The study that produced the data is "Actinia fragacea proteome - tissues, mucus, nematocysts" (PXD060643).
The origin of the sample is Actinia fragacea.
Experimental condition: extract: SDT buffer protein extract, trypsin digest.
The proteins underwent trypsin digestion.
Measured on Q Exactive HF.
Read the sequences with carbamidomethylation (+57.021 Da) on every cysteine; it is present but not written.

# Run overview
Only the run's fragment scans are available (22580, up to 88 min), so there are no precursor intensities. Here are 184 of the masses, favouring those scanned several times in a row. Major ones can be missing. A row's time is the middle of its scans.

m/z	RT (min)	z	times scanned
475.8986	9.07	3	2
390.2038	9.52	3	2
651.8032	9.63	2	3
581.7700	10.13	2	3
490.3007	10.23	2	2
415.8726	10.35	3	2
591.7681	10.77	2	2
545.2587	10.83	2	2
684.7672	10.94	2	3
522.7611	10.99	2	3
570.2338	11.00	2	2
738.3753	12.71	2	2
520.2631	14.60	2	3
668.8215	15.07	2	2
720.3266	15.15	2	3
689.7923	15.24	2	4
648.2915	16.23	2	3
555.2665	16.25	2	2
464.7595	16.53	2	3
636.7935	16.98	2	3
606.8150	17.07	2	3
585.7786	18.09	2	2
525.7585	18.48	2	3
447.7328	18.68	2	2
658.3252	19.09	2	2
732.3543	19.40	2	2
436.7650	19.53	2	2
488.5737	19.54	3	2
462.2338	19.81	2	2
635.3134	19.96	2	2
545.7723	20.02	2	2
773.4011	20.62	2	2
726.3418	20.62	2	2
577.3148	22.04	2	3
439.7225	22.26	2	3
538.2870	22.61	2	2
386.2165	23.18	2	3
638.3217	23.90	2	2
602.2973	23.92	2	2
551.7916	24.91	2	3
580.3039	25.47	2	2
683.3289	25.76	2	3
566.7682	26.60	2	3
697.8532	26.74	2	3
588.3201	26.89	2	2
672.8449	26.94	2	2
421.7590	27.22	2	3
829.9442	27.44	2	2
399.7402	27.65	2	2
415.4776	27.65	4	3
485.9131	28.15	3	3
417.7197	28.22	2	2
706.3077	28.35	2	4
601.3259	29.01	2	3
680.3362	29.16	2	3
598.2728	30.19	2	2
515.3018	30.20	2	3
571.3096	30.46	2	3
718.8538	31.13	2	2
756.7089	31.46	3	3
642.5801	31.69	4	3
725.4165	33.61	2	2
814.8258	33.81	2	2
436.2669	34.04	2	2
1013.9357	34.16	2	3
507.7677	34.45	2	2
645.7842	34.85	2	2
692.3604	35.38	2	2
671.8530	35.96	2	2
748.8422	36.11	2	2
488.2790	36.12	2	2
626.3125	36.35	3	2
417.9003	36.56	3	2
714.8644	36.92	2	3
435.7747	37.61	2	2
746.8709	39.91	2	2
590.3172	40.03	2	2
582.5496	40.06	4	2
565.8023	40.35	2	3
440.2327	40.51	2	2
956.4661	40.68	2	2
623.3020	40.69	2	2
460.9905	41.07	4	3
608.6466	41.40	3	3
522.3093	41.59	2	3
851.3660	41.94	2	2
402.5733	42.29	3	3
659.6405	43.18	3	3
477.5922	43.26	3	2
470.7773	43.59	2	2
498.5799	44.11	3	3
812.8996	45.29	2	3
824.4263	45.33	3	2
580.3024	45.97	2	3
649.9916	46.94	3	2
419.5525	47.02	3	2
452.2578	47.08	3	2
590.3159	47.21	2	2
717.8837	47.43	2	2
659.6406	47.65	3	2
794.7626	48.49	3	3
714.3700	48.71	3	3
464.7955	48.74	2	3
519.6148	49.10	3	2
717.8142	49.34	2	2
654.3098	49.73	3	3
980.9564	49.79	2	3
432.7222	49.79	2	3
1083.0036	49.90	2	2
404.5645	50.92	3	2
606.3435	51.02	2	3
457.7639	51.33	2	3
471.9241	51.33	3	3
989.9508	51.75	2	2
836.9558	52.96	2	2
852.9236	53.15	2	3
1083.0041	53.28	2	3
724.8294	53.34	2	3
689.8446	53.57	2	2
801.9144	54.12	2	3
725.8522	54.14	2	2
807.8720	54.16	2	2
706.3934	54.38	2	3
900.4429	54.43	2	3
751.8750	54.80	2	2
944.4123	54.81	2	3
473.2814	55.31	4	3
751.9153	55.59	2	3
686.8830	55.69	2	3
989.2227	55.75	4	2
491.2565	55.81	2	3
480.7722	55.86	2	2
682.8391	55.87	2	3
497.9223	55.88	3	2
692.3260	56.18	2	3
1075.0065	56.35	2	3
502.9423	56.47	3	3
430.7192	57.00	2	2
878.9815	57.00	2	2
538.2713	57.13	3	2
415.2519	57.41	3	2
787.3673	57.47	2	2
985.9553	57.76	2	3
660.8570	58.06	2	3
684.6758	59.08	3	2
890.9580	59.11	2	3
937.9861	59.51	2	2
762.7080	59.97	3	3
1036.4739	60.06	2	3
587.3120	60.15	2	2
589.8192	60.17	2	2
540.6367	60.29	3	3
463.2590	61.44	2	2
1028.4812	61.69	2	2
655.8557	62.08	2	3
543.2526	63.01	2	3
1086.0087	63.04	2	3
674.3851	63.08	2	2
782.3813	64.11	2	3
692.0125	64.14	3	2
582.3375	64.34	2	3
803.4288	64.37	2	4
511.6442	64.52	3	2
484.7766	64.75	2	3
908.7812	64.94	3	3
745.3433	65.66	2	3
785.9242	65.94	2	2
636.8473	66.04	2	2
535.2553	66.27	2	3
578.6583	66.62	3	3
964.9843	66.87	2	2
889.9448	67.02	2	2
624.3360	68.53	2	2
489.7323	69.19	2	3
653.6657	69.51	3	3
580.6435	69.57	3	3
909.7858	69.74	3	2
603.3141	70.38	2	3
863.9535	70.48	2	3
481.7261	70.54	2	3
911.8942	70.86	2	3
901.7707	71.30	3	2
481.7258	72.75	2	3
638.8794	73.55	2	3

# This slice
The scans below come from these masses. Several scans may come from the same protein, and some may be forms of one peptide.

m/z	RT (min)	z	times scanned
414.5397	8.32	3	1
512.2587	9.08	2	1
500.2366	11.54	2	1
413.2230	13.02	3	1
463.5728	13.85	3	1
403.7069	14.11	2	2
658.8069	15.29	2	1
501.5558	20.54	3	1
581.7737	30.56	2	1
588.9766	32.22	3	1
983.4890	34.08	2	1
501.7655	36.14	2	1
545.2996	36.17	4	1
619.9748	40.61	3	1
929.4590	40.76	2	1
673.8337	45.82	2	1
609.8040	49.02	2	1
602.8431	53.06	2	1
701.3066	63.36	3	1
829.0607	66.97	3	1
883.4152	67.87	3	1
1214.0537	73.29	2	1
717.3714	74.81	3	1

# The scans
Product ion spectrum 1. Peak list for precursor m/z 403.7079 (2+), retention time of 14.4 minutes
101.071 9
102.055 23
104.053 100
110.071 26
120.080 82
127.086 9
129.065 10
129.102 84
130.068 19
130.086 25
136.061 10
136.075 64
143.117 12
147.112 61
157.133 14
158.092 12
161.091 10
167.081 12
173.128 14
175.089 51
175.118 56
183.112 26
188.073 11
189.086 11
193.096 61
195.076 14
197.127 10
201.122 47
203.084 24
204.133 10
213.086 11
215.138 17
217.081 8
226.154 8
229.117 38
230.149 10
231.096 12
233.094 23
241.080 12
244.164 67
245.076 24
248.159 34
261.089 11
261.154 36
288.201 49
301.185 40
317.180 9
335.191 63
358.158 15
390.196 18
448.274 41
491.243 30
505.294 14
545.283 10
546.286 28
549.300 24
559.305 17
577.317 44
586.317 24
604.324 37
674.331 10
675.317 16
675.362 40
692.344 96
Candidate sequences:
1. MALTEGGK (prob. 0.99)
Source protein: Spectrin alpha chain, non-erythrocytic 1-like (LOC116308157, A0A6P8J9G7, Actinia tenebrosa)
Ions assigned: Imm-E = 102.055 | Imm-M = 104.053 | y1-18 = 129.102 | y1-17 = 130.086 | y1 = 147.112 | a2 = 175.089 | b2 = 203.084 | y2 = 204.133 | y3 = 261.154 | y4 = 390.196 | y5 = 491.243 | y6-18 = 586.317 | y6 = 604.324 | y7 = 675.362

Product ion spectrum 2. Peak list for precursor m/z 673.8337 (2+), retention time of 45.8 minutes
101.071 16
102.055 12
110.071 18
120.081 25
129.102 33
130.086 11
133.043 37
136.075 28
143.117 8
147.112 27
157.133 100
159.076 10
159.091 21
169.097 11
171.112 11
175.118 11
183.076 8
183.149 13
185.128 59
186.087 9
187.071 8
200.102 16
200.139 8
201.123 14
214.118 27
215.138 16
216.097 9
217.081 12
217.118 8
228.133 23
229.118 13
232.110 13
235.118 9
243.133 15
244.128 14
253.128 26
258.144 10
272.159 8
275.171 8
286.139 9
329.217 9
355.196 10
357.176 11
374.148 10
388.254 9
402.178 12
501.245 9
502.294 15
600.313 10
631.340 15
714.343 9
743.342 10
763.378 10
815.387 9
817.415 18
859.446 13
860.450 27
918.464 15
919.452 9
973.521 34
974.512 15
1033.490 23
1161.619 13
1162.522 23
Candidate sequences:
1. ALEDTWENLQK (prob. 0.99)
Source protein: Spectrin alpha chain, non-erythrocytic 1-like (LOC116308157, A0A6P8J9G7, Actinia tenebrosa)
Ions assigned: Imm-Q = 101.071 | Imm-E = 102.055 | y1-18 = 129.102 | y1-17 = 130.086 | y1 = 147.112 | a2 = 157.133 | Imm-W = 159.091 | b2 = 185.128 | y2-17 = 258.144 | y2 = 275.171 | int. ENL = 357.176 | y3 = 388.254 | y4 = 502.294 | y5 = 631.340 | y6 = 817.415 | y7 = 918.464 | y8 = 1033.490

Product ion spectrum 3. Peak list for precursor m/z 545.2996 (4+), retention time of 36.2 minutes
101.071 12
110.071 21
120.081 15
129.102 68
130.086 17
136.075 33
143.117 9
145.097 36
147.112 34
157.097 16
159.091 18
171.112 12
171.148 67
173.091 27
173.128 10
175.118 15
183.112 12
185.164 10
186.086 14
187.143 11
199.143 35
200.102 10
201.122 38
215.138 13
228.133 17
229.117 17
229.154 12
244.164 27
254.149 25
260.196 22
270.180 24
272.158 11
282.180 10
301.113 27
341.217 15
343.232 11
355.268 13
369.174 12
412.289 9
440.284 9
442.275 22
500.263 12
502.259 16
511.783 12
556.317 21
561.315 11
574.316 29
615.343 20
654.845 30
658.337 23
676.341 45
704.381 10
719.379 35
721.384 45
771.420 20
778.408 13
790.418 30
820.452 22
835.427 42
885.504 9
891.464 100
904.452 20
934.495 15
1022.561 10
Candidate sequences:
1. TALKDELVASQHEQSPAIIK (prob. 0.90)
Source protein: Spectrin alpha chain, non-erythrocytic 1-like (LOC116308157, A0A6P8J9G7, Actinia tenebrosa)
Ions assigned: Imm-Q = 101.071 | Imm-H = 110.071 | y1-18 = 129.102 | y1-17 = 130.086 | a2 = 145.097 | y1 = 147.112 | b2 = 173.091 | y3^2+ = 187.143 | y2 = 260.196 | y3-18 = 355.268 | y9^2+ = 511.783 | y12^2+ = 654.845 | b6 = 658.337 | y13^2+ = 704.381 | b7 = 771.420 | y8 = 885.504 | y9 = 1022.561

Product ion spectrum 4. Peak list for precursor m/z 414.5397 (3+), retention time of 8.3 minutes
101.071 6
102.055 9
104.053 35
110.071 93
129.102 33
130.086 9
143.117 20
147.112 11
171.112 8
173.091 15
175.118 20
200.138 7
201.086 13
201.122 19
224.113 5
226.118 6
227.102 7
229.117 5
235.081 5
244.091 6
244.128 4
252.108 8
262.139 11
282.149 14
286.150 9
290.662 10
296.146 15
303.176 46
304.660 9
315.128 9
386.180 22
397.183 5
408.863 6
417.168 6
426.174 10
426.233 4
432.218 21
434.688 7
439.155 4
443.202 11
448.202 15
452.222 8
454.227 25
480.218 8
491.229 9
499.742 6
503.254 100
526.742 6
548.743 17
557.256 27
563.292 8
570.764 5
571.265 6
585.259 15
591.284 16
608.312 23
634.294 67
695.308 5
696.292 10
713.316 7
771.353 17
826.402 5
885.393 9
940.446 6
Candidate sequences:
1. KDLNHMAEQR (prob. 0.99)
Source protein: Spectrin alpha chain, non-erythrocytic 1-like (LOC116308157, A0A6P8J9G7, Actinia tenebrosa)
Ions assigned: Imm-Q = 101.071 | Imm-E = 102.055 | Imm-M = 104.053 | Imm-H = 110.071 | int. AE-28 = 173.091 | y1 = 175.118 | int. AE = 201.086 | int. DL-28 = 201.122 | int. NH-28 = 224.113 | b2-18 = 226.118 | b2-17 = 227.102 | int. DL = 229.117 | b2 = 244.128 | int. NH = 252.108 | y2-17 = 286.150 | b5-17^2+ = 296.146 | y2 = 303.176 | b5^2+ = 304.660 | y6^2+ = 386.180 | b7-17^2+ = 397.183 | p-17^3+ = 408.863 | y3 = 432.218 | y7-17^2+ = 434.688 | y7^2+ = 443.202 | b4-17 = 454.227 | int. DLNH = 480.218 | y8-17^2+ = 491.229 | y8^2+ = 499.742 | y4 = 503.254 | y9-17^2+ = 548.743 | y9^2+ = 557.256 | b5-17 = 591.284 | b5 = 608.312 | y5 = 634.294 | y6 = 771.353 | y7 = 885.393

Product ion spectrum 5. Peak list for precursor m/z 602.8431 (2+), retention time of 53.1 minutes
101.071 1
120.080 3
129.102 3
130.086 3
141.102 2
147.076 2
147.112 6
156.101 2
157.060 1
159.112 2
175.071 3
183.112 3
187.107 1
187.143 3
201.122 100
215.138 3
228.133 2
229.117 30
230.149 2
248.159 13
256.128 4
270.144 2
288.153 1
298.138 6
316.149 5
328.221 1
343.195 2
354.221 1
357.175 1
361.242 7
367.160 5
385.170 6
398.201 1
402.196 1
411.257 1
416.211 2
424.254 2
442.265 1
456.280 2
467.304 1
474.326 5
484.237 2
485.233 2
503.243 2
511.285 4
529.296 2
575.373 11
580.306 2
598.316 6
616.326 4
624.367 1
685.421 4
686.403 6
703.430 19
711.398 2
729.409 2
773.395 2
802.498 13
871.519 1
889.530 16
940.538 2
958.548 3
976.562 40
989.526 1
Candidate sequences:
1. DLSSVQTLITK (prob. 0.99)
Source protein: Spectrin alpha chain, non-erythrocytic 1-like (LOC116308157, A0A6P8J9G7, Actinia tenebrosa)
Ions assigned: Imm-Q = 101.071 | y1-18 = 129.102 | y1-17 = 130.086 | int. SS-28 = 147.076 | y1 = 147.112 | int. SS-18 = 157.060 | int. SV-28 = 159.112 | int. SS = 175.071 | int. SV = 187.107 | int. TL-28 = 187.143 | a2 = 201.122 | int. TL = 215.138 | int. VQ = 228.133 | b2 = 229.117 | y2-18 = 230.149 | y2 = 248.159 | a3 = 288.153 | b3-18 = 298.138 | b3 = 316.149 | int. TLI = 328.221 | int. QTL = 343.195 | y3 = 361.242 | b4-18 = 385.170 | int. SSVQ = 402.196 | int. SVQT = 416.211 | int. VQTL = 442.265 | int. QTLI = 456.280 | y4 = 474.326 | b5-18 = 484.237 | y5 = 575.373 | y6-18 = 685.421 | y6-17 = 686.403 | y6 = 703.430 | y7 = 802.498 | y8-18 = 871.519 | y8 = 889.530 | y9-18 = 958.548 | y9 = 976.562

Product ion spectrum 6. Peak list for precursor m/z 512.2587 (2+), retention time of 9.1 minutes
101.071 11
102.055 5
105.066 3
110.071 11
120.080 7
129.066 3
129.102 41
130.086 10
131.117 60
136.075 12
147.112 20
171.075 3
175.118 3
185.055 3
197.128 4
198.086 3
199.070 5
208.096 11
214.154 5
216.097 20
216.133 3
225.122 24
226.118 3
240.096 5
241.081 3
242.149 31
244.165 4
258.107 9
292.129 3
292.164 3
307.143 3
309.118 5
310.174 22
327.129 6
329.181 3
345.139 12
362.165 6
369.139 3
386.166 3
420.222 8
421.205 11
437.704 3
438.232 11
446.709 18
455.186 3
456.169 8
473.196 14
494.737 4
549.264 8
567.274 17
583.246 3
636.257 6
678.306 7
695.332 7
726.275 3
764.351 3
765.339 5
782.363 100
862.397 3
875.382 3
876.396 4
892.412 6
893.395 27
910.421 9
Candidate sequences:
1. LQSQEQYK (prob. 0.99)
Source protein: Spectrin alpha chain, non-erythrocytic 1-like (LOC116308157, A0A6P8J9G7, Actinia tenebrosa)
Ions assigned: Imm-Q = 101.071 | Imm-E = 102.055 | y1-18 = 129.102 | y1-17 = 130.086 | Imm-Y = 136.075 | y1 = 147.112 | int. QS-18 = 198.086 | a2 = 214.154 | int. QS = 216.097 | b2-17 = 225.122 | int. QE-18 = 240.096 | b2 = 242.149 | int. QE = 258.107 | int. QY = 292.129 | y2-18 = 292.164 | y2 = 310.174 | int. SQE-18 = 327.129 | b3 = 329.181 | int. SQE = 345.139 | int. QEQ = 386.166 | y3-18 = 420.222 | y3-17 = 421.205 | y3 = 438.232 | y7-18^2+ = 446.709 | int. QSQE = 473.196 | y4-18 = 549.264 | y4 = 567.274 | y5-17 = 678.306 | y5 = 695.332 | y6-18 = 764.351 | y6-17 = 765.339 | y6 = 782.363 | y7-18 = 892.412 | y7-17 = 893.395 | y7 = 910.421

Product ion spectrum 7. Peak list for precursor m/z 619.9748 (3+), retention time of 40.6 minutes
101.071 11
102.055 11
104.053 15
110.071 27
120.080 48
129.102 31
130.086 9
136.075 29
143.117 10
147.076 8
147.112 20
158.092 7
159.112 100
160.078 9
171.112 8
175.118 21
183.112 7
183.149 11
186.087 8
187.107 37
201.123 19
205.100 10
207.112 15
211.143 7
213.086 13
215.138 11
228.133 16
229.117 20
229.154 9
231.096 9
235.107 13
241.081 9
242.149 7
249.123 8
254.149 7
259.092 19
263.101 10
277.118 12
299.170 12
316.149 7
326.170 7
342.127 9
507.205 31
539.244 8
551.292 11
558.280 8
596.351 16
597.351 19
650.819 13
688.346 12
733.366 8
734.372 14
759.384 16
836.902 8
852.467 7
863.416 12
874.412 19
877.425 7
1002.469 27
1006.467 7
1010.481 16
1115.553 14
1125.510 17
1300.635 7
Candidate sequences:
1. SVEEINALQDAHTQFR (prob. 0.99)
Source protein: Spectrin alpha chain, non-erythrocytic 1-like (LOC116308157, A0A6P8J9G7, Actinia tenebrosa)
Ions assigned: Imm-Q = 101.071 | Imm-E = 102.055 | Imm-H = 110.071 | Imm-F = 120.080 | y1-17 = 158.092 | a2 = 159.112 | y1 = 175.118 | b2 = 187.107 | int. INA = 299.170 | b3 = 316.149 | y4 = 551.292 | b5 = 558.280 | y11^2+ = 650.819 | y5 = 688.346 | y6 = 759.384 | y7 = 874.412 | y15-17^2+ = 877.425 | y8 = 1002.469 | y9 = 1115.553 | y11 = 1300.635

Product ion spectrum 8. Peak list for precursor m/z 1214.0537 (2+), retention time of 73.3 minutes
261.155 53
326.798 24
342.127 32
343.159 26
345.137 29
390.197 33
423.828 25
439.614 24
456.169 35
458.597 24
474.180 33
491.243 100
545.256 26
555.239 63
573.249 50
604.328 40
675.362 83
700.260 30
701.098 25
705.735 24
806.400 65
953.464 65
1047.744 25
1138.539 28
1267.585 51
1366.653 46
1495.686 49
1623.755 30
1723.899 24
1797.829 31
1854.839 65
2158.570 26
Against scan 1, the neutral mass is about 1620.69 Da heavier. Shared peaks include scan 1's y3, y4, y5, y6 and y7.
Candidate sequences:
1. ETENVGSSQEVENAFMALTEGGK (prob. 0.99)
Source protein: Spectrin alpha chain, non-erythrocytic 1-like (LOC116308157, A0A6P8J9G7, Actinia tenebrosa)
Ions assigned: y3 = 261.155 | b3-18 = 342.127 | int. ENV = 343.159 | int. TEN = 345.137 | y4 = 390.197 | b4-18 = 456.169 | b4 = 474.180 | y5 = 491.243 | a5 = 545.256 | b5-18 = 555.239 | b5 = 573.249 | y6 = 604.328 | y7 = 675.362 | b7-17 = 700.260 | y8 = 806.400 | y9 = 953.464 | y11 = 1138.539 | y12 = 1267.585 | y13 = 1366.653 | y14 = 1495.686 | y15 = 1623.755 | y17 = 1797.829 | y18 = 1854.839

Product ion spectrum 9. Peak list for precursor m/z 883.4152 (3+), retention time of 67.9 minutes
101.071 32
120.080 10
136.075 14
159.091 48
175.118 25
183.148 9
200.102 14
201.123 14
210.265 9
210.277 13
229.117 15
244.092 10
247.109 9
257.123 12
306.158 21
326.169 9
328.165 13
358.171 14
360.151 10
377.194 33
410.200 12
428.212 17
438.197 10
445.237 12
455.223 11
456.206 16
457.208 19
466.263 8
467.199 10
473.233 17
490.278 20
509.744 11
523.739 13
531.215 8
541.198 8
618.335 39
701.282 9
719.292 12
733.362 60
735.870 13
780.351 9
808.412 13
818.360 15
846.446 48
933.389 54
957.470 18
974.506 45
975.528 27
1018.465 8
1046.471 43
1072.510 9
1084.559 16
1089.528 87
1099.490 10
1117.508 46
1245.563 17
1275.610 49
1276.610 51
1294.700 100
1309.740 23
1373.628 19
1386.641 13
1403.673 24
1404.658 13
Candidate sequences:
1. YTEHSTVDLAQQWDQLDQLAMR (prob. 0.99)
Source protein: Spectrin alpha chain, non-erythrocytic 1-like (LOC116308157, A0A6P8J9G7, Actinia tenebrosa)
Ions assigned: Imm-Q = 101.071 | Imm-Y = 136.075 | Imm-W = 159.091 | y1 = 175.118 | int. AQ = 200.102 | int. TV = 201.123 | int. DL = 229.117 | int. DQ = 244.092 | b2-18 = 247.109 | int. QQ = 257.123 | y2 = 306.158 | b6^2+ = 360.151 | y3 = 377.194 | int. DLAQ = 428.212 | b8^2+ = 467.199 | y4 = 490.278 | b9^2+ = 523.739 | b4 = 531.215 | y5 = 618.335 | b6-18 = 701.282 | b6 = 719.292 | y6 = 733.362 | b13^2+ = 780.351 | b7 = 818.360 | y7 = 846.446 | b8 = 933.389 | y8-17 = 957.470 | y8 = 974.506 | b9 = 1046.471 | y9-17 = 1072.510 | y9 = 1089.528 | b10-18 = 1099.490 | b10 = 1117.508 | b11 = 1245.563 | y10 = 1275.610 | y10 isotope = 1276.610 | b12 = 1373.628 | y11-17 = 1386.641 | y11 = 1403.673

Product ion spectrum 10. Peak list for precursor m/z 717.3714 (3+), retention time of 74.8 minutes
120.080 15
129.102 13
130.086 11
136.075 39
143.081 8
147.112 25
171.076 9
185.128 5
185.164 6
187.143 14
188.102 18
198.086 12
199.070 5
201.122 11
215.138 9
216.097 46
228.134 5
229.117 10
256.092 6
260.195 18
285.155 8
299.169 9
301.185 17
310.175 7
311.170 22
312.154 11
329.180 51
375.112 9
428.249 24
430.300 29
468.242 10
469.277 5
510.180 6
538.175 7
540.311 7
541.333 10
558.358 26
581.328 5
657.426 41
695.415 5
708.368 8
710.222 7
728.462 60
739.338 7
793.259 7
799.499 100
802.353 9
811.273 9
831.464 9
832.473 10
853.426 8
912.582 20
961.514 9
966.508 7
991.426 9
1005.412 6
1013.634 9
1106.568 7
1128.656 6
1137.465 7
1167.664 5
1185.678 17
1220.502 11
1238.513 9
Candidate sequences:
1. NTLVGSDDYGDTLAAVQGLLK (prob. 0.99)
Source protein: Spectrin alpha chain, non-erythrocytic 1-like (LOC116308157, A0A6P8J9G7, Actinia tenebrosa)
Ions assigned: y1-18 = 129.102 | y1-17 = 130.086 | Imm-Y = 136.075 | int. AA = 143.081 | y1 = 147.112 | int. LA = 185.128 | y3^2+ = 187.143 | a2 = 188.102 | b2-18 = 198.086 | b2-17 = 199.070 | int. TL = 215.138 | b2 = 216.097 | int. VQ = 228.134 | y2 = 260.195 | int. VQG = 285.155 | int. AVQ = 299.169 | a3 = 301.185 | b3-18 = 311.170 | b3-17 = 312.154 | b3 = 329.180 | int. GSDD = 375.112 | b4 = 428.249 | y4 = 430.300 | b5-17 = 468.242 | y5-17 = 541.333 | y5 = 558.358 | y6 = 657.426 | y7 = 728.462 | y8 = 799.499 | b8 = 802.353 | y9 = 912.582 | b10-17 = 1005.412 | y10 = 1013.634 | y11 = 1128.656 | b11 = 1137.465 | y12-18 = 1167.664 | y12 = 1185.678 | b12-18 = 1220.502 | b12 = 1238.513

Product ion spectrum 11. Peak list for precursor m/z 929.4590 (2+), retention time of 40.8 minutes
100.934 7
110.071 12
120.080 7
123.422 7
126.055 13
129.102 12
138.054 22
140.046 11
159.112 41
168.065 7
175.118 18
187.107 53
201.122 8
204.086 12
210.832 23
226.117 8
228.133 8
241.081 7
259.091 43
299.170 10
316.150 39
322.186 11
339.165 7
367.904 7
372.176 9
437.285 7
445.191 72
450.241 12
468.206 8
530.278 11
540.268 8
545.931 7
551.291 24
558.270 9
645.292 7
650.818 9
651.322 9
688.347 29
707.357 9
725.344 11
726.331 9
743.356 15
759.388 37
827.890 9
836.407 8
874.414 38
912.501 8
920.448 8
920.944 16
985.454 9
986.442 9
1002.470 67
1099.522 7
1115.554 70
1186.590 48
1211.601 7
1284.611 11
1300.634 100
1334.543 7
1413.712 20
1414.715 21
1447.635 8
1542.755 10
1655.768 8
The same neutral mass as scan 7, in a different charge state and at about the same time. Shared peaks include scan 7's y4, y5, y6, y7, y8, y9, y11 and y11^2+.
Candidate sequences:
1. SVEEINALQDAHTQFR (prob. 0.99)
Source protein: Spectrin alpha chain, non-erythrocytic 1-like (LOC116308157, A0A6P8J9G7, Actinia tenebrosa)
Ions assigned: Imm-H = 110.071 | Imm-F = 120.080 | a2 = 159.112 | y1 = 175.118 | b2 = 187.107 | int. IN = 228.133 | int. EE-18 = 241.081 | int. EE = 259.091 | int. INA = 299.170 | b3 = 316.150 | y2 = 322.186 | int. EEI = 372.176 | b4 = 445.191 | y3 = 450.241 | a5 = 530.278 | b5-18 = 540.268 | y4 = 551.291 | b5 = 558.270 | y11^2+ = 650.818 | y11^2+ isotope = 651.322 | y5 = 688.347 | y12^2+ = 707.357 | b7-18 = 725.344 | b7-17 = 726.331 | b7 = 743.356 | y6 = 759.388 | y14-17^2+ = 827.890 | y14^2+ = 836.407 | y7 = 874.414 | p-18^2+ = 920.448 | p-17^2+ = 920.944 | y8-17 = 985.454 | y8 = 1002.470 | b10 = 1099.522 | y9 = 1115.554 | y10 = 1186.590 | y11 = 1300.634 | y12 = 1413.712 | y12 isotope = 1414.715 | y13 = 1542.755

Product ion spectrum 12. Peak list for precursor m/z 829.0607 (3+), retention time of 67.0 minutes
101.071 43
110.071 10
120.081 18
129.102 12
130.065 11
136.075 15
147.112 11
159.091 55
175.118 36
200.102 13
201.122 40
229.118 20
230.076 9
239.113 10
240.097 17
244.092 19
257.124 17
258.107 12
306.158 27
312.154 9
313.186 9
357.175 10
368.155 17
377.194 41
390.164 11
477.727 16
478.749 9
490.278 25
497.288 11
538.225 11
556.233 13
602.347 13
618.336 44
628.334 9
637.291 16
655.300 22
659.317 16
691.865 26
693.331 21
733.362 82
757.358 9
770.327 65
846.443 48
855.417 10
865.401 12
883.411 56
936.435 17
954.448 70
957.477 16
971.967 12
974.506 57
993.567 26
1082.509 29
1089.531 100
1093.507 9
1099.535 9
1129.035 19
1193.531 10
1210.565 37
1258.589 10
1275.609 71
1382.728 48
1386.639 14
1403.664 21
Compared with scan 9, this peptide measures about 163.06 Da lighter. Shared peaks include that scan's y4, y5, y6, y7, y8, y9, y10 and y11. Moved by the same mass: that scan's b4 to 368.155 (b3 here), b6 to 556.233 (b5 here), b7 to 655.300 (b6 here), b8 to 770.327 (b7 here), b9 to 883.411 (b8 here).
Candidate sequences:
1. TEHSTVDLAQQWDQLDQLAMR (prob. 0.99)
Source protein: Spectrin alpha chain, non-erythrocytic 1-like (LOC116308157, A0A6P8J9G7, Actinia tenebrosa)
Ions assigned: Imm-Q = 101.071 | Imm-H = 110.071 | Imm-W = 159.091 | y1 = 175.118 | int. AQ = 200.102 | int. TV = 201.122 | int. DL = 229.118 | int. DQ = 244.092 | int. QQ = 257.124 | y2 = 306.158 | int. LAQ = 313.186 | int. DQL = 357.175 | b3 = 368.155 | y3 = 377.194 | b9^2+ = 477.727 | y8-18^2+ = 478.749 | y4 = 490.278 | b5-18 = 538.225 | b5 = 556.233 | y5 = 618.336 | b6-18 = 637.291 | b6 = 655.300 | y11-18^2+ = 693.331 | y6 = 733.362 | y12-18^2+ = 757.358 | b7 = 770.327 | y7 = 846.443 | a8 = 855.417 | b8-18 = 865.401 | b8 = 883.411 | b9-18 = 936.435 | b9 = 954.448 | y8-17 = 957.477 | y8 = 974.506 | b10 = 1082.509 | y9 = 1089.531 | b11-17 = 1193.531 | b11 = 1210.565 | y10-17 = 1258.589 | y10 = 1275.609 | y11-17 = 1386.639 | y11 = 1403.664

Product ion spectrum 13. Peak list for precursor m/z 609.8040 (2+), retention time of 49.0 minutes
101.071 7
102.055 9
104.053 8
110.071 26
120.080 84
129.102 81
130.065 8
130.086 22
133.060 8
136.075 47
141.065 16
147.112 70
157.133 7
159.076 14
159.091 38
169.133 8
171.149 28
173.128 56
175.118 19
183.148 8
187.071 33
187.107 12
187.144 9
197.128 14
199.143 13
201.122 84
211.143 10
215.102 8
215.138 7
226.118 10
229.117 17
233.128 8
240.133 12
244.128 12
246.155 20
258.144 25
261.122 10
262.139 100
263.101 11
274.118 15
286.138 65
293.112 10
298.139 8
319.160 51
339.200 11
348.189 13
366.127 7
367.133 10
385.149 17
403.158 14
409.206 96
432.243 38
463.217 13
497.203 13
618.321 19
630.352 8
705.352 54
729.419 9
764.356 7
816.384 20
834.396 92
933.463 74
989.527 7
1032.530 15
Candidate sequences:
1. ADVVESWIGDK (prob. 0.99)
Source protein: Spectrin alpha chain, non-erythrocytic 1-like (LOC116308157, A0A6P8J9G7, Actinia tenebrosa)
Ions assigned: Imm-E = 102.055 | y1-18 = 129.102 | y1-17 = 130.086 | y1 = 147.112 | a2 = 159.076 | Imm-W = 159.091 | int. VV-28 = 171.149 | b2 = 187.071 | int. DV-28 = 187.107 | int. VV = 199.143 | int. VE-28 = 201.122 | int. DV = 215.102 | int. VE = 229.117 | y2-18 = 244.128 | a3 = 258.144 | y2 = 262.139 | int. SW = 274.118 | b3 = 286.138 | y3 = 319.160 | int. ESW-18 = 385.149 | int. ESW = 403.158 | y4 = 432.243 | y5 = 618.321 | y6 = 705.352 | y7-18 = 816.384 | y7 = 834.396 | y8 = 933.463 | y9 = 1032.530

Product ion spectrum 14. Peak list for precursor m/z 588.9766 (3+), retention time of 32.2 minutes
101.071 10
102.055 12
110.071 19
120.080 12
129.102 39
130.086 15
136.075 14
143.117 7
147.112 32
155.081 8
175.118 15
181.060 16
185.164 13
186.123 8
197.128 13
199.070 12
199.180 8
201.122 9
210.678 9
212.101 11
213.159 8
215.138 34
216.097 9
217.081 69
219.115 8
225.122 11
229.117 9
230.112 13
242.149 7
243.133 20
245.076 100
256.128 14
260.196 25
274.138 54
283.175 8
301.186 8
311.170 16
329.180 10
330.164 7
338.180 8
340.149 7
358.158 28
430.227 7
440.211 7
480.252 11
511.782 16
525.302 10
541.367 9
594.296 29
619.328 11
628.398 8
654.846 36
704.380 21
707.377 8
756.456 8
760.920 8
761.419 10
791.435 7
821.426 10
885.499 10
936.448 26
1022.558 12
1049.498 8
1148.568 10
Compared with scan 3, this peptide measures about 413.26 Da lighter. Recurring here: that scan's y1, y2, y8, y9, y9^2+, y12^2+ and y13^2+. Shifted by that mass: that scan's b6 to 245.076 (b2 here), b7 to 358.158 (b3 here).
Candidate sequences:
1. DELVASQHEQSPAIIK (prob. 0.99)
Source protein: Spectrin alpha chain, non-erythrocytic 1-like (LOC116308157, A0A6P8J9G7, Actinia tenebrosa)
Ions assigned: Imm-Q = 101.071 | Imm-E = 102.055 | Imm-H = 110.071 | y1-18 = 129.102 | y1-17 = 130.086 | y1 = 147.112 | int. LV-28 = 185.164 | int. LV = 213.159 | int. EL-28 = 215.138 | int. SQ = 216.097 | a2 = 217.081 | int. EL-18 = 225.122 | int. EL = 243.133 | b2 = 245.076 | int. SPA = 256.128 | y2 = 260.196 | a3 = 330.164 | b3-18 = 340.149 | b3 = 358.158 | y9^2+ = 511.782 | y5 = 541.367 | y11^2+ = 619.328 | y6 = 628.398 | y12^2+ = 654.846 | y13^2+ = 704.380 | y7 = 756.456 | y14^2+ = 760.920 | y14^2+ isotope = 761.419 | y8 = 885.499 | y9 = 1022.558

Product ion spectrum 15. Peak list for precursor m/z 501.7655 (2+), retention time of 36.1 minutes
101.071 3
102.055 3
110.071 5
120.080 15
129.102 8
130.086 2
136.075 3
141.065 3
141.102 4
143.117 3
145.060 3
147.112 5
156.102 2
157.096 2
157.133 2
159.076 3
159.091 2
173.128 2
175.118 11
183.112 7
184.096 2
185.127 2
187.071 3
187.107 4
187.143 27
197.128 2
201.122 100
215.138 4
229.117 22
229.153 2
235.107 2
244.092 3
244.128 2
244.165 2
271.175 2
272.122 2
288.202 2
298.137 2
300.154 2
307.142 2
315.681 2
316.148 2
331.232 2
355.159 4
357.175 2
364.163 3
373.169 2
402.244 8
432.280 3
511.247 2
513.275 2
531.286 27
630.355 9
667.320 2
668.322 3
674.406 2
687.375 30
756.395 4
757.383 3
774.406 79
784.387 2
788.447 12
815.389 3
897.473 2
Candidate sequences:
1. DLSGVENLR (prob. 0.99)
Source protein: Spectrin alpha chain, non-erythrocytic 1-like (LOC116308157, A0A6P8J9G7, Actinia tenebrosa)
Ions assigned: Imm-E = 102.055 | int. GV-28 = 129.102 | int. SG = 145.060 | int. GV = 157.096 | y1 = 175.118 | a2 = 201.122 | b2 = 229.117 | int. EN = 244.092 | int. SGV = 244.128 | y2-17 = 271.175 | y2 = 288.202 | b3-18 = 298.137 | y5^2+ = 315.681 | b3 = 316.148 | b4-18 = 355.159 | int. ENL = 357.175 | b4 = 373.169 | y3 = 402.244 | y4-18 = 513.275 | y4 = 531.286 | y5 = 630.355 | y6 = 687.375 | y7-18 = 756.395 | y7-17 = 757.383 | y7 = 774.406

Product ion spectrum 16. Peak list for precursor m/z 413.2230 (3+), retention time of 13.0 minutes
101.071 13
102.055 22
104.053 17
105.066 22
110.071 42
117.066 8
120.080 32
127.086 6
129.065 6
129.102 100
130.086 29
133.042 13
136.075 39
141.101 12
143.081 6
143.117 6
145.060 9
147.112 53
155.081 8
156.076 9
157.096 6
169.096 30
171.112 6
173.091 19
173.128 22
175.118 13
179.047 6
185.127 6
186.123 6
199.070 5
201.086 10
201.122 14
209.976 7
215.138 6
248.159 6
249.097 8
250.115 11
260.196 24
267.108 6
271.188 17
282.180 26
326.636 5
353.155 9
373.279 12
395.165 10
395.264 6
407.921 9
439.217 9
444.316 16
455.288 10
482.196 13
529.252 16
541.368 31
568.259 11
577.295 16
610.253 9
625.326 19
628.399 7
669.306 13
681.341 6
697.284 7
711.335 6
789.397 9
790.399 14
Against scan 14, this peptide measures about 527.26 Da lighter. The peaks in common include that scan's y1, y2, y5 and y6.
Candidate sequences:
1. SQHEQSPAIIK (prob. 0.99)
Source protein: Spectrin alpha chain, non-erythrocytic 1-like (LOC116308157, A0A6P8J9G7, Actinia tenebrosa)
Ions assigned: Imm-Q = 101.071 | Imm-E = 102.055 | Imm-H = 110.071 | y1-18 = 129.102 | y1-17 = 130.086 | y1 = 147.112 | b2-17 = 199.070 | y2 = 260.196 | y5^2+ = 271.188 | int. PAI = 282.180 | b3 = 353.155 | y3 = 373.279 | int. QHE = 395.165 | int. PAII = 395.264 | y4 = 444.316 | b4 = 482.196 | y5 = 541.368 | b5 = 610.253 | y6 = 628.399 | b6 = 697.284

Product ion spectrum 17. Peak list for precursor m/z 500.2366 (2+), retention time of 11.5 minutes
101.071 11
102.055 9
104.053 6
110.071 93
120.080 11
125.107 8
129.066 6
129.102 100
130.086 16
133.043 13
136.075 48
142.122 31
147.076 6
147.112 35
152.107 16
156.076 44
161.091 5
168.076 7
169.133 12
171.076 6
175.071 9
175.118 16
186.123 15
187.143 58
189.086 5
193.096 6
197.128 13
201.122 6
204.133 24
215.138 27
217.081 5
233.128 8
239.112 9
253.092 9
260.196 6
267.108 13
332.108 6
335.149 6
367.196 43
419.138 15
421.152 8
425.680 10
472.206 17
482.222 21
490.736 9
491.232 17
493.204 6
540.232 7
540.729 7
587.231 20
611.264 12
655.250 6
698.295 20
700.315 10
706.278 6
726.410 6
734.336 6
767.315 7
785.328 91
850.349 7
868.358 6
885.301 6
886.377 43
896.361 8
Candidate sequences:
1. LTSSEDYGK (prob. 0.99)
Source protein: Spectrin alpha chain, non-erythrocytic 1-like (LOC116308157, A0A6P8J9G7, Actinia tenebrosa)
Ions assigned: Imm-E = 102.055 | y1-18 = 129.102 | y1-17 = 130.086 | Imm-Y = 136.075 | int. SS-28 = 147.076 | y1 = 147.112 | int. TS-28 = 161.091 | int. TS-18 = 171.076 | int. SS = 175.071 | y2-18 = 186.123 | a2 = 187.143 | int. TS = 189.086 | b2-18 = 197.128 | y2 = 204.133 | b2 = 215.138 | int. SE = 217.081 | int. SED = 332.108 | y3 = 367.196 | int. SSED = 419.138 | y4 = 482.222 | p-18^2+ = 491.232 | y5 = 611.264 | y6 = 698.295 | y7-18 = 767.315 | y7 = 785.328 | y8-18 = 868.358 | y8 = 886.377

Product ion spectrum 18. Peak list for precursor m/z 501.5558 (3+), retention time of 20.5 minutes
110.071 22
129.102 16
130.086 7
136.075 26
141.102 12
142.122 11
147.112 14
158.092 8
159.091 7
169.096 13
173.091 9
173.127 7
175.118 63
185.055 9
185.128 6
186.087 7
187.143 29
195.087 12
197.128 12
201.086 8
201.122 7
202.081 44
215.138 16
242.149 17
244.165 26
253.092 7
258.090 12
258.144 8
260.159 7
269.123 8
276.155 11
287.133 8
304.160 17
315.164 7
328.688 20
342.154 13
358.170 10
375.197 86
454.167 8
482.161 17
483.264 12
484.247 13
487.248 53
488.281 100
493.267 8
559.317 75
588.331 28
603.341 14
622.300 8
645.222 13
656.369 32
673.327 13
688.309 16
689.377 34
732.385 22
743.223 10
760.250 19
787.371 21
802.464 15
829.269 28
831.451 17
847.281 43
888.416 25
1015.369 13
Candidate sequences:
1. NDDHYDSPAIAER (prob. 0.99)
Source protein: Spectrin alpha chain, non-erythrocytic 1-like (LOC116308157, A0A6P8J9G7, Actinia tenebrosa)
Ions assigned: Imm-H = 110.071 | Imm-Y = 136.075 | int. PA-28 = 141.102 | y1-17 = 158.092 | int. PA = 169.096 | int. AE-28 = 173.091 | y1 = 175.118 | int. AI = 185.128 | int. AE = 201.086 | a2 = 202.081 | int. DH = 253.092 | y2-17 = 287.133 | y2 = 304.160 | y6^2+ = 328.688 | y3-17 = 358.170 | y3 = 375.197 | a4 = 454.167 | b4 = 482.161 | y4 = 488.281 | y5 = 559.317 | b5 = 645.222 | y6 = 656.369 | b6-17 = 743.223 | b6 = 760.250 | b7-18 = 829.269 | b7 = 847.281 | b9 = 1015.369

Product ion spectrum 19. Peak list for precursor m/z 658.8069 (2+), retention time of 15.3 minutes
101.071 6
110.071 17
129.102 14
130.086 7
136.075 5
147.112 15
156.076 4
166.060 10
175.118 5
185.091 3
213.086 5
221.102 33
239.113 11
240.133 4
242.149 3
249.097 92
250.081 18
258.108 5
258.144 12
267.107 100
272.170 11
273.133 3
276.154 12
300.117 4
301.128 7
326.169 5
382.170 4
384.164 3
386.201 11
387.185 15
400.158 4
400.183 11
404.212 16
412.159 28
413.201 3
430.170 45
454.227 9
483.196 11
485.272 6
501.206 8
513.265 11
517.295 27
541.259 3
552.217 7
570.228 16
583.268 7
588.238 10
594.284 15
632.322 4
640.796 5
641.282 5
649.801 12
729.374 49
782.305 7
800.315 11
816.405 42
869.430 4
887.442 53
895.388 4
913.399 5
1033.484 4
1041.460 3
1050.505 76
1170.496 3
Candidate sequences:
1. EHYASPDIQEK (prob. 0.99)
Source protein: Spectrin alpha chain, non-erythrocytic 1-like (LOC116308157, A0A6P8J9G7, Actinia tenebrosa)
Ions assigned: Imm-Q = 101.071 | Imm-H = 110.071 | y1-18 = 129.102 | y1-17 = 130.086 | Imm-Y = 136.075 | y1 = 147.112 | int. SP = 185.091 | int. PD = 213.086 | a2 = 239.113 | int. IQ = 242.149 | b2-18 = 249.097 | int. QE = 258.108 | y2-18 = 258.144 | b2 = 267.107 | int. HY-28 = 273.133 | y2 = 276.154 | int. SPD = 300.117 | int. HY = 301.128 | int. PDI = 326.169 | y3-18 = 386.201 | y3-17 = 387.185 | y3 = 404.212 | b3-18 = 412.159 | int. SPDI = 413.201 | b3 = 430.170 | int. PDIQ = 454.227 | b4-18 = 483.196 | b4 = 501.206 | y4 = 517.295 | b5-18 = 570.228 | int. PDIQE = 583.268 | b5 = 588.238 | y10^2+ = 594.284 | y5 = 632.322 | p-18^2+ = 649.801 | y6 = 729.374 | b7-18 = 782.305 | b7 = 800.315 | y7 = 816.405 | y8-18 = 869.430 | y8 = 887.442 | b8-18 = 895.388 | b8 = 913.399 | y9-17 = 1033.484 | b9 = 1041.460 | y9 = 1050.505 | b10 = 1170.496

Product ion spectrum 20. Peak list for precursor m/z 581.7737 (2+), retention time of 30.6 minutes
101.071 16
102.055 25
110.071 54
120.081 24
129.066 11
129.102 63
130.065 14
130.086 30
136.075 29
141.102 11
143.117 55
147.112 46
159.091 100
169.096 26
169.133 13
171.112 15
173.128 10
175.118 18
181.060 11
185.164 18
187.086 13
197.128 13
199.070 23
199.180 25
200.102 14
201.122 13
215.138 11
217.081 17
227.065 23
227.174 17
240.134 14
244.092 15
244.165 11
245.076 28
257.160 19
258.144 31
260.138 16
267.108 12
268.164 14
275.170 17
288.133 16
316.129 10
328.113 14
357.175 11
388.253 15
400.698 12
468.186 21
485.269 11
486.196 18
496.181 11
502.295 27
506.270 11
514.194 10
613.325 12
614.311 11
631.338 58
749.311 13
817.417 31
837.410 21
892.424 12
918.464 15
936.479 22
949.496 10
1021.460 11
Compared with scan 2, this peptide measures about 184.12 Da lighter. Recurring here: scan 2's y1, y2, y3, y4, y5, y6 and y7.
Candidate sequences:
1. EDTWENLQK (prob. 0.99)
Source protein: Spectrin alpha chain, non-erythrocytic 1-like (LOC116308157, A0A6P8J9G7, Actinia tenebrosa)
Ions assigned: Imm-Q = 101.071 | a1 = 102.055 | y1-18 = 129.102 | y1-17 = 130.086 | y1 = 147.112 | Imm-W = 159.091 | a2 = 217.081 | b2-18 = 227.065 | b2 = 245.076 | y2-18 = 257.160 | y2-17 = 258.144 | y2 = 275.170 | b3-18 = 328.113 | int. ENL = 357.175 | y3 = 388.253 | y6-17^2+ = 400.698 | y4-17 = 485.269 | y4 = 502.295 | b4-18 = 514.194 | y5-18 = 613.325 | y5-17 = 614.311 | y5 = 631.338 | y6 = 817.417 | y7 = 918.464

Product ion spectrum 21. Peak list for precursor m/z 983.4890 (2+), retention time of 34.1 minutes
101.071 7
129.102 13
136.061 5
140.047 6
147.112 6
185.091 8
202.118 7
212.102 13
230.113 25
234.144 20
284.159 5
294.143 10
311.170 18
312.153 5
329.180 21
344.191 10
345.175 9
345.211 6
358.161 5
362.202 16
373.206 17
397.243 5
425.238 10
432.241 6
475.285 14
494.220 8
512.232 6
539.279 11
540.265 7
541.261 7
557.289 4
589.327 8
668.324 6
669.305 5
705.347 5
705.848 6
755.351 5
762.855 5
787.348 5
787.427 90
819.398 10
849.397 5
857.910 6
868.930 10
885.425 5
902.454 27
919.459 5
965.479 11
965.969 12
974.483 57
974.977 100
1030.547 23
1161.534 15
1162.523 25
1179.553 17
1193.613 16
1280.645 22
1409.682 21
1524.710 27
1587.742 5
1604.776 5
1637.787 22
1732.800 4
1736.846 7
Candidate sequences:
1. QTVLDESYKDPTNLQSK (prob. 0.99)
Source protein: Spectrin alpha chain, non-erythrocytic 1-like (LOC116308157, A0A6P8J9G7, Actinia tenebrosa)
Ions assigned: a1 = 101.071 | y1-18 = 129.102 | y1 = 147.112 | a2 = 202.118 | b2-18 = 212.102 | b2 = 230.113 | y2 = 234.144 | b3-18 = 311.170 | b3-17 = 312.153 | b3 = 329.180 | y3-18 = 344.191 | y3-17 = 345.175 | int. LDE = 358.161 | y3 = 362.202 | b4-17 = 425.238 | y4 = 475.285 | int. SYKD = 494.220 | b5-18 = 539.279 | b5-17 = 540.265 | b5 = 557.289 | y5 = 589.327 | b6-18 = 668.324 | b6-17 = 669.305 | y12^2+ = 705.347 | y12^2+ isotope = 705.848 | b7-18 = 755.351 | y13^2+ = 762.855 | y7 = 787.427 | y14^2+ = 819.398 | b15-18^2+ = 857.910 | y15^2+ = 868.930 | y8-17 = 885.425 | y8 = 902.454 | y16^2+ = 919.459 | p-18^2+ = 974.483 | p-17^2+ = 974.977 | y9 = 1030.547 | b10-18 = 1161.534 | b10-17 = 1162.523 | b10 = 1179.553 | y10 = 1193.613 | y11 = 1280.645 | y12 = 1409.682 | y13 = 1524.710 | b14-17 = 1587.742 | b14 = 1604.776 | y14 = 1637.787 | y15 = 1736.846

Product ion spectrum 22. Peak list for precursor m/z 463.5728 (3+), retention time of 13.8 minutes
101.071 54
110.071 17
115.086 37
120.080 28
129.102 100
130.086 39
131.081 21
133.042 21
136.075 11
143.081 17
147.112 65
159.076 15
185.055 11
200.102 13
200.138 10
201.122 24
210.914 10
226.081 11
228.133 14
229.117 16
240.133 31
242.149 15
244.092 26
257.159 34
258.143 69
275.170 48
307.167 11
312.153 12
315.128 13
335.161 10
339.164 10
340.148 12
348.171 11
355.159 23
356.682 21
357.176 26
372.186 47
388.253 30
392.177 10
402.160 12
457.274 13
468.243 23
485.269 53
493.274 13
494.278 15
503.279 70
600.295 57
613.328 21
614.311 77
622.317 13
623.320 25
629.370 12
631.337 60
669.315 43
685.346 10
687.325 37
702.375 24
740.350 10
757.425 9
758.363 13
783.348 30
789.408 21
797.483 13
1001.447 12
Candidate sequences:
1. KENLDSAQDIQK (prob. 0.99)
Source protein: Spectrin alpha chain, non-erythrocytic 1-like (LOC116308157, A0A6P8J9G7, Actinia tenebrosa)
Ions assigned: Imm-Q = 101.071 | y1-18 = 129.102 | y1-17 = 130.086 | int. SA-28 = 131.081 | y1 = 147.112 | int. SA = 159.076 | int. AQ = 200.102 | int. NL-28 = 200.138 | int. LD-28 = 201.122 | int. EN-18 = 226.081 | int. NL = 228.133 | int. LD = 229.117 | b2-18 = 240.133 | int. IQ = 242.149 | int. EN = 244.092 | y2-18 = 257.159 | b2 = 258.143 | y2 = 275.170 | y5-18^2+ = 307.167 | int. AQD = 315.128 | b6-18^2+ = 335.161 | int. ENL-18 = 339.164 | b3-17 = 355.159 | int. ENL = 357.176 | b3 = 372.186 | y3 = 388.253 | int. DSAQ = 402.160 | a4 = 457.274 | b4-17 = 468.243 | b4 = 485.269 | y4 = 503.279 | b5 = 600.295 | y5-18 = 613.328 | y5-17 = 614.311 | y5 = 631.337 | b6-18 = 669.315 | y6-17 = 685.346 | b6 = 687.325 | y6 = 702.375 | b7-18 = 740.350 | b7 = 758.363 | y7 = 789.408 | b9 = 1001.447

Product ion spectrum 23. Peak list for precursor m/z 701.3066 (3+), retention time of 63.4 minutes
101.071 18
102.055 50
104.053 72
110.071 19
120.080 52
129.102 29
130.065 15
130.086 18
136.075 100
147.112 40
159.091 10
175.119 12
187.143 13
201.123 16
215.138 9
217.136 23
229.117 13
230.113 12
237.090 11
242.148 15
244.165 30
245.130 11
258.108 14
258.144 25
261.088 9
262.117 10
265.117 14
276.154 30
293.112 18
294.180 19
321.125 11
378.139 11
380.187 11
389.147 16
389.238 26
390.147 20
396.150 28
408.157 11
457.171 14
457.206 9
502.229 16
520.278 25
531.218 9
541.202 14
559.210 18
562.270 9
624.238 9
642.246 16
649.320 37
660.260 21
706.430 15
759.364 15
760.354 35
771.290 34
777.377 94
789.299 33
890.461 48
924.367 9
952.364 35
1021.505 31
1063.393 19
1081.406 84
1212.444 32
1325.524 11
Candidate sequences:
1. EEHYTEYEMIQEMIEK (prob. 0.99)
Source protein: Spectrin alpha chain, non-erythrocytic 1-like (LOC116308157, A0A6P8J9G7, Actinia tenebrosa)
Ions assigned: Imm-Q = 101.071 | a1 = 102.055 | Imm-M = 104.053 | Imm-H = 110.071 | y1-18 = 129.102 | y1-17 = 130.086 | Imm-Y = 136.075 | y1 = 147.112 | int. MI-28 = 217.136 | int. QE-28 = 230.113 | int. IQ = 242.148 | int. MI = 245.130 | int. QE = 258.108 | y2-18 = 258.144 | int. EM = 261.088 | int. YT = 265.117 | y2 = 276.154 | int. EY = 293.112 | b3-18 = 378.139 | y6-18^2+ = 380.187 | int. QEM = 389.147 | y3 = 389.238 | b3 = 396.150 | int. EMIQ = 502.229 | y4 = 520.278 | a4 = 531.218 | b8^2+ = 541.202 | b4 = 559.210 | b5-18 = 642.246 | y5 = 649.320 | b5 = 660.260 | y6-18 = 759.364 | y6-17 = 760.354 | b6-18 = 771.290 | y6 = 777.377 | b6 = 789.299 | y7 = 890.461 | a7 = 924.367 | b7 = 952.364 | y8 = 1021.505 | b8-18 = 1063.393 | b8 = 1081.406 | b9 = 1212.444 | b10 = 1325.524

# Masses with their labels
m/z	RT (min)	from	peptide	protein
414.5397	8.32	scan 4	KDLNHMAEQR	Spectrin alpha chain, non-erythrocytic 1-like (A0A6P8J9G7)
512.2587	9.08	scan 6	LQSQEQYK	Spectrin alpha chain, non-erythrocytic 1-like (A0A6P8J9G7)
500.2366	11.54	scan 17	LTSSEDYGK	Spectrin alpha chain, non-erythrocytic 1-like (A0A6P8J9G7)
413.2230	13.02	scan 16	SQHEQSPAIIK	Spectrin alpha chain, non-erythrocytic 1-like (A0A6P8J9G7)
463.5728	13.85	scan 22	KENLDSAQDIQK	Spectrin alpha chain, non-erythrocytic 1-like (A0A6P8J9G7)
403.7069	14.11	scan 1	MALTEGGK	Spectrin alpha chain, non-erythrocytic 1-like (A0A6P8J9G7)
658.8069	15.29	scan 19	EHYASPDIQEK	Spectrin alpha chain, non-erythrocytic 1-like (A0A6P8J9G7)
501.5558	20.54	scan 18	NDDHYDSPAIAER	Spectrin alpha chain, non-erythrocytic 1-like (A0A6P8J9G7)
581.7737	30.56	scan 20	EDTWENLQK	Spectrin alpha chain, non-erythrocytic 1-like (A0A6P8J9G7)
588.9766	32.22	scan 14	DELVASQHEQSPAIIK	Spectrin alpha chain, non-erythrocytic 1-like (A0A6P8J9G7)
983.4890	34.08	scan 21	QTVLDESYKDPTNLQSK	Spectrin alpha chain, non-erythrocytic 1-like (A0A6P8J9G7)
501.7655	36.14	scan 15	DLSGVENLR	Spectrin alpha chain, non-erythrocytic 1-like (A0A6P8J9G7)
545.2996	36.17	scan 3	TALKDELVASQHEQSPAIIK	Spectrin alpha chain, non-erythrocytic 1-like (A0A6P8J9G7)
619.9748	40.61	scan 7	SVEEINALQDAHTQFR	Spectrin alpha chain, non-erythrocytic 1-like (A0A6P8J9G7)
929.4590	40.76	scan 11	SVEEINALQDAHTQFR	Spectrin alpha chain, non-erythrocytic 1-like (A0A6P8J9G7)
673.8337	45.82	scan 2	ALEDTWENLQK	Spectrin alpha chain, non-erythrocytic 1-like (A0A6P8J9G7)
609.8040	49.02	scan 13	ADVVESWIGDK	Spectrin alpha chain, non-erythrocytic 1-like (A0A6P8J9G7)
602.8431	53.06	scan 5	DLSSVQTLITK	Spectrin alpha chain, non-erythrocytic 1-like (A0A6P8J9G7)
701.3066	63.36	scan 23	EEHYTEYEMIQEMIEK	Spectrin alpha chain, non-erythrocytic 1-like (A0A6P8J9G7)
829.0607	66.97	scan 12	TEHSTVDLAQQWDQLDQLAMR	Spectrin alpha chain, non-erythrocytic 1-like (A0A6P8J9G7)
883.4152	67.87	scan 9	YTEHSTVDLAQQWDQLDQLAMR	Spectrin alpha chain, non-erythrocytic 1-like (A0A6P8J9G7)
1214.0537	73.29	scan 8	ETENVGSSQEVENAFMALTEGGK	Spectrin alpha chain, non-erythrocytic 1-like (A0A6P8J9G7)
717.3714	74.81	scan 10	NTLVGSDDYGDTLAAVQGLLK	Spectrin alpha chain, non-erythrocytic 1-like (A0A6P8J9G7)

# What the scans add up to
- Scans 1, 2, 3, 4, 5, 6, 7, 8, 9, 10, 11, 12, 13, 14, 15, 16, 17, 18, 19, 20, 21, 22 and 23: 22 peptides of Spectrin alpha chain, non-erythrocytic 1-like (LOC116308157, A0A6P8J9G7, Actinia tenebrosa). These scans cover residues 1142-1157, 1163-1184, 1356-1366, 1459-1471, 1518-1534, 1732-1749, 1836-1856, 1931-1941, 1953-1963, 1983-2002, 2026-2033, 2068-2083, 2120-2130, 2222-2243 and 2339-2361 of its 2414 residues.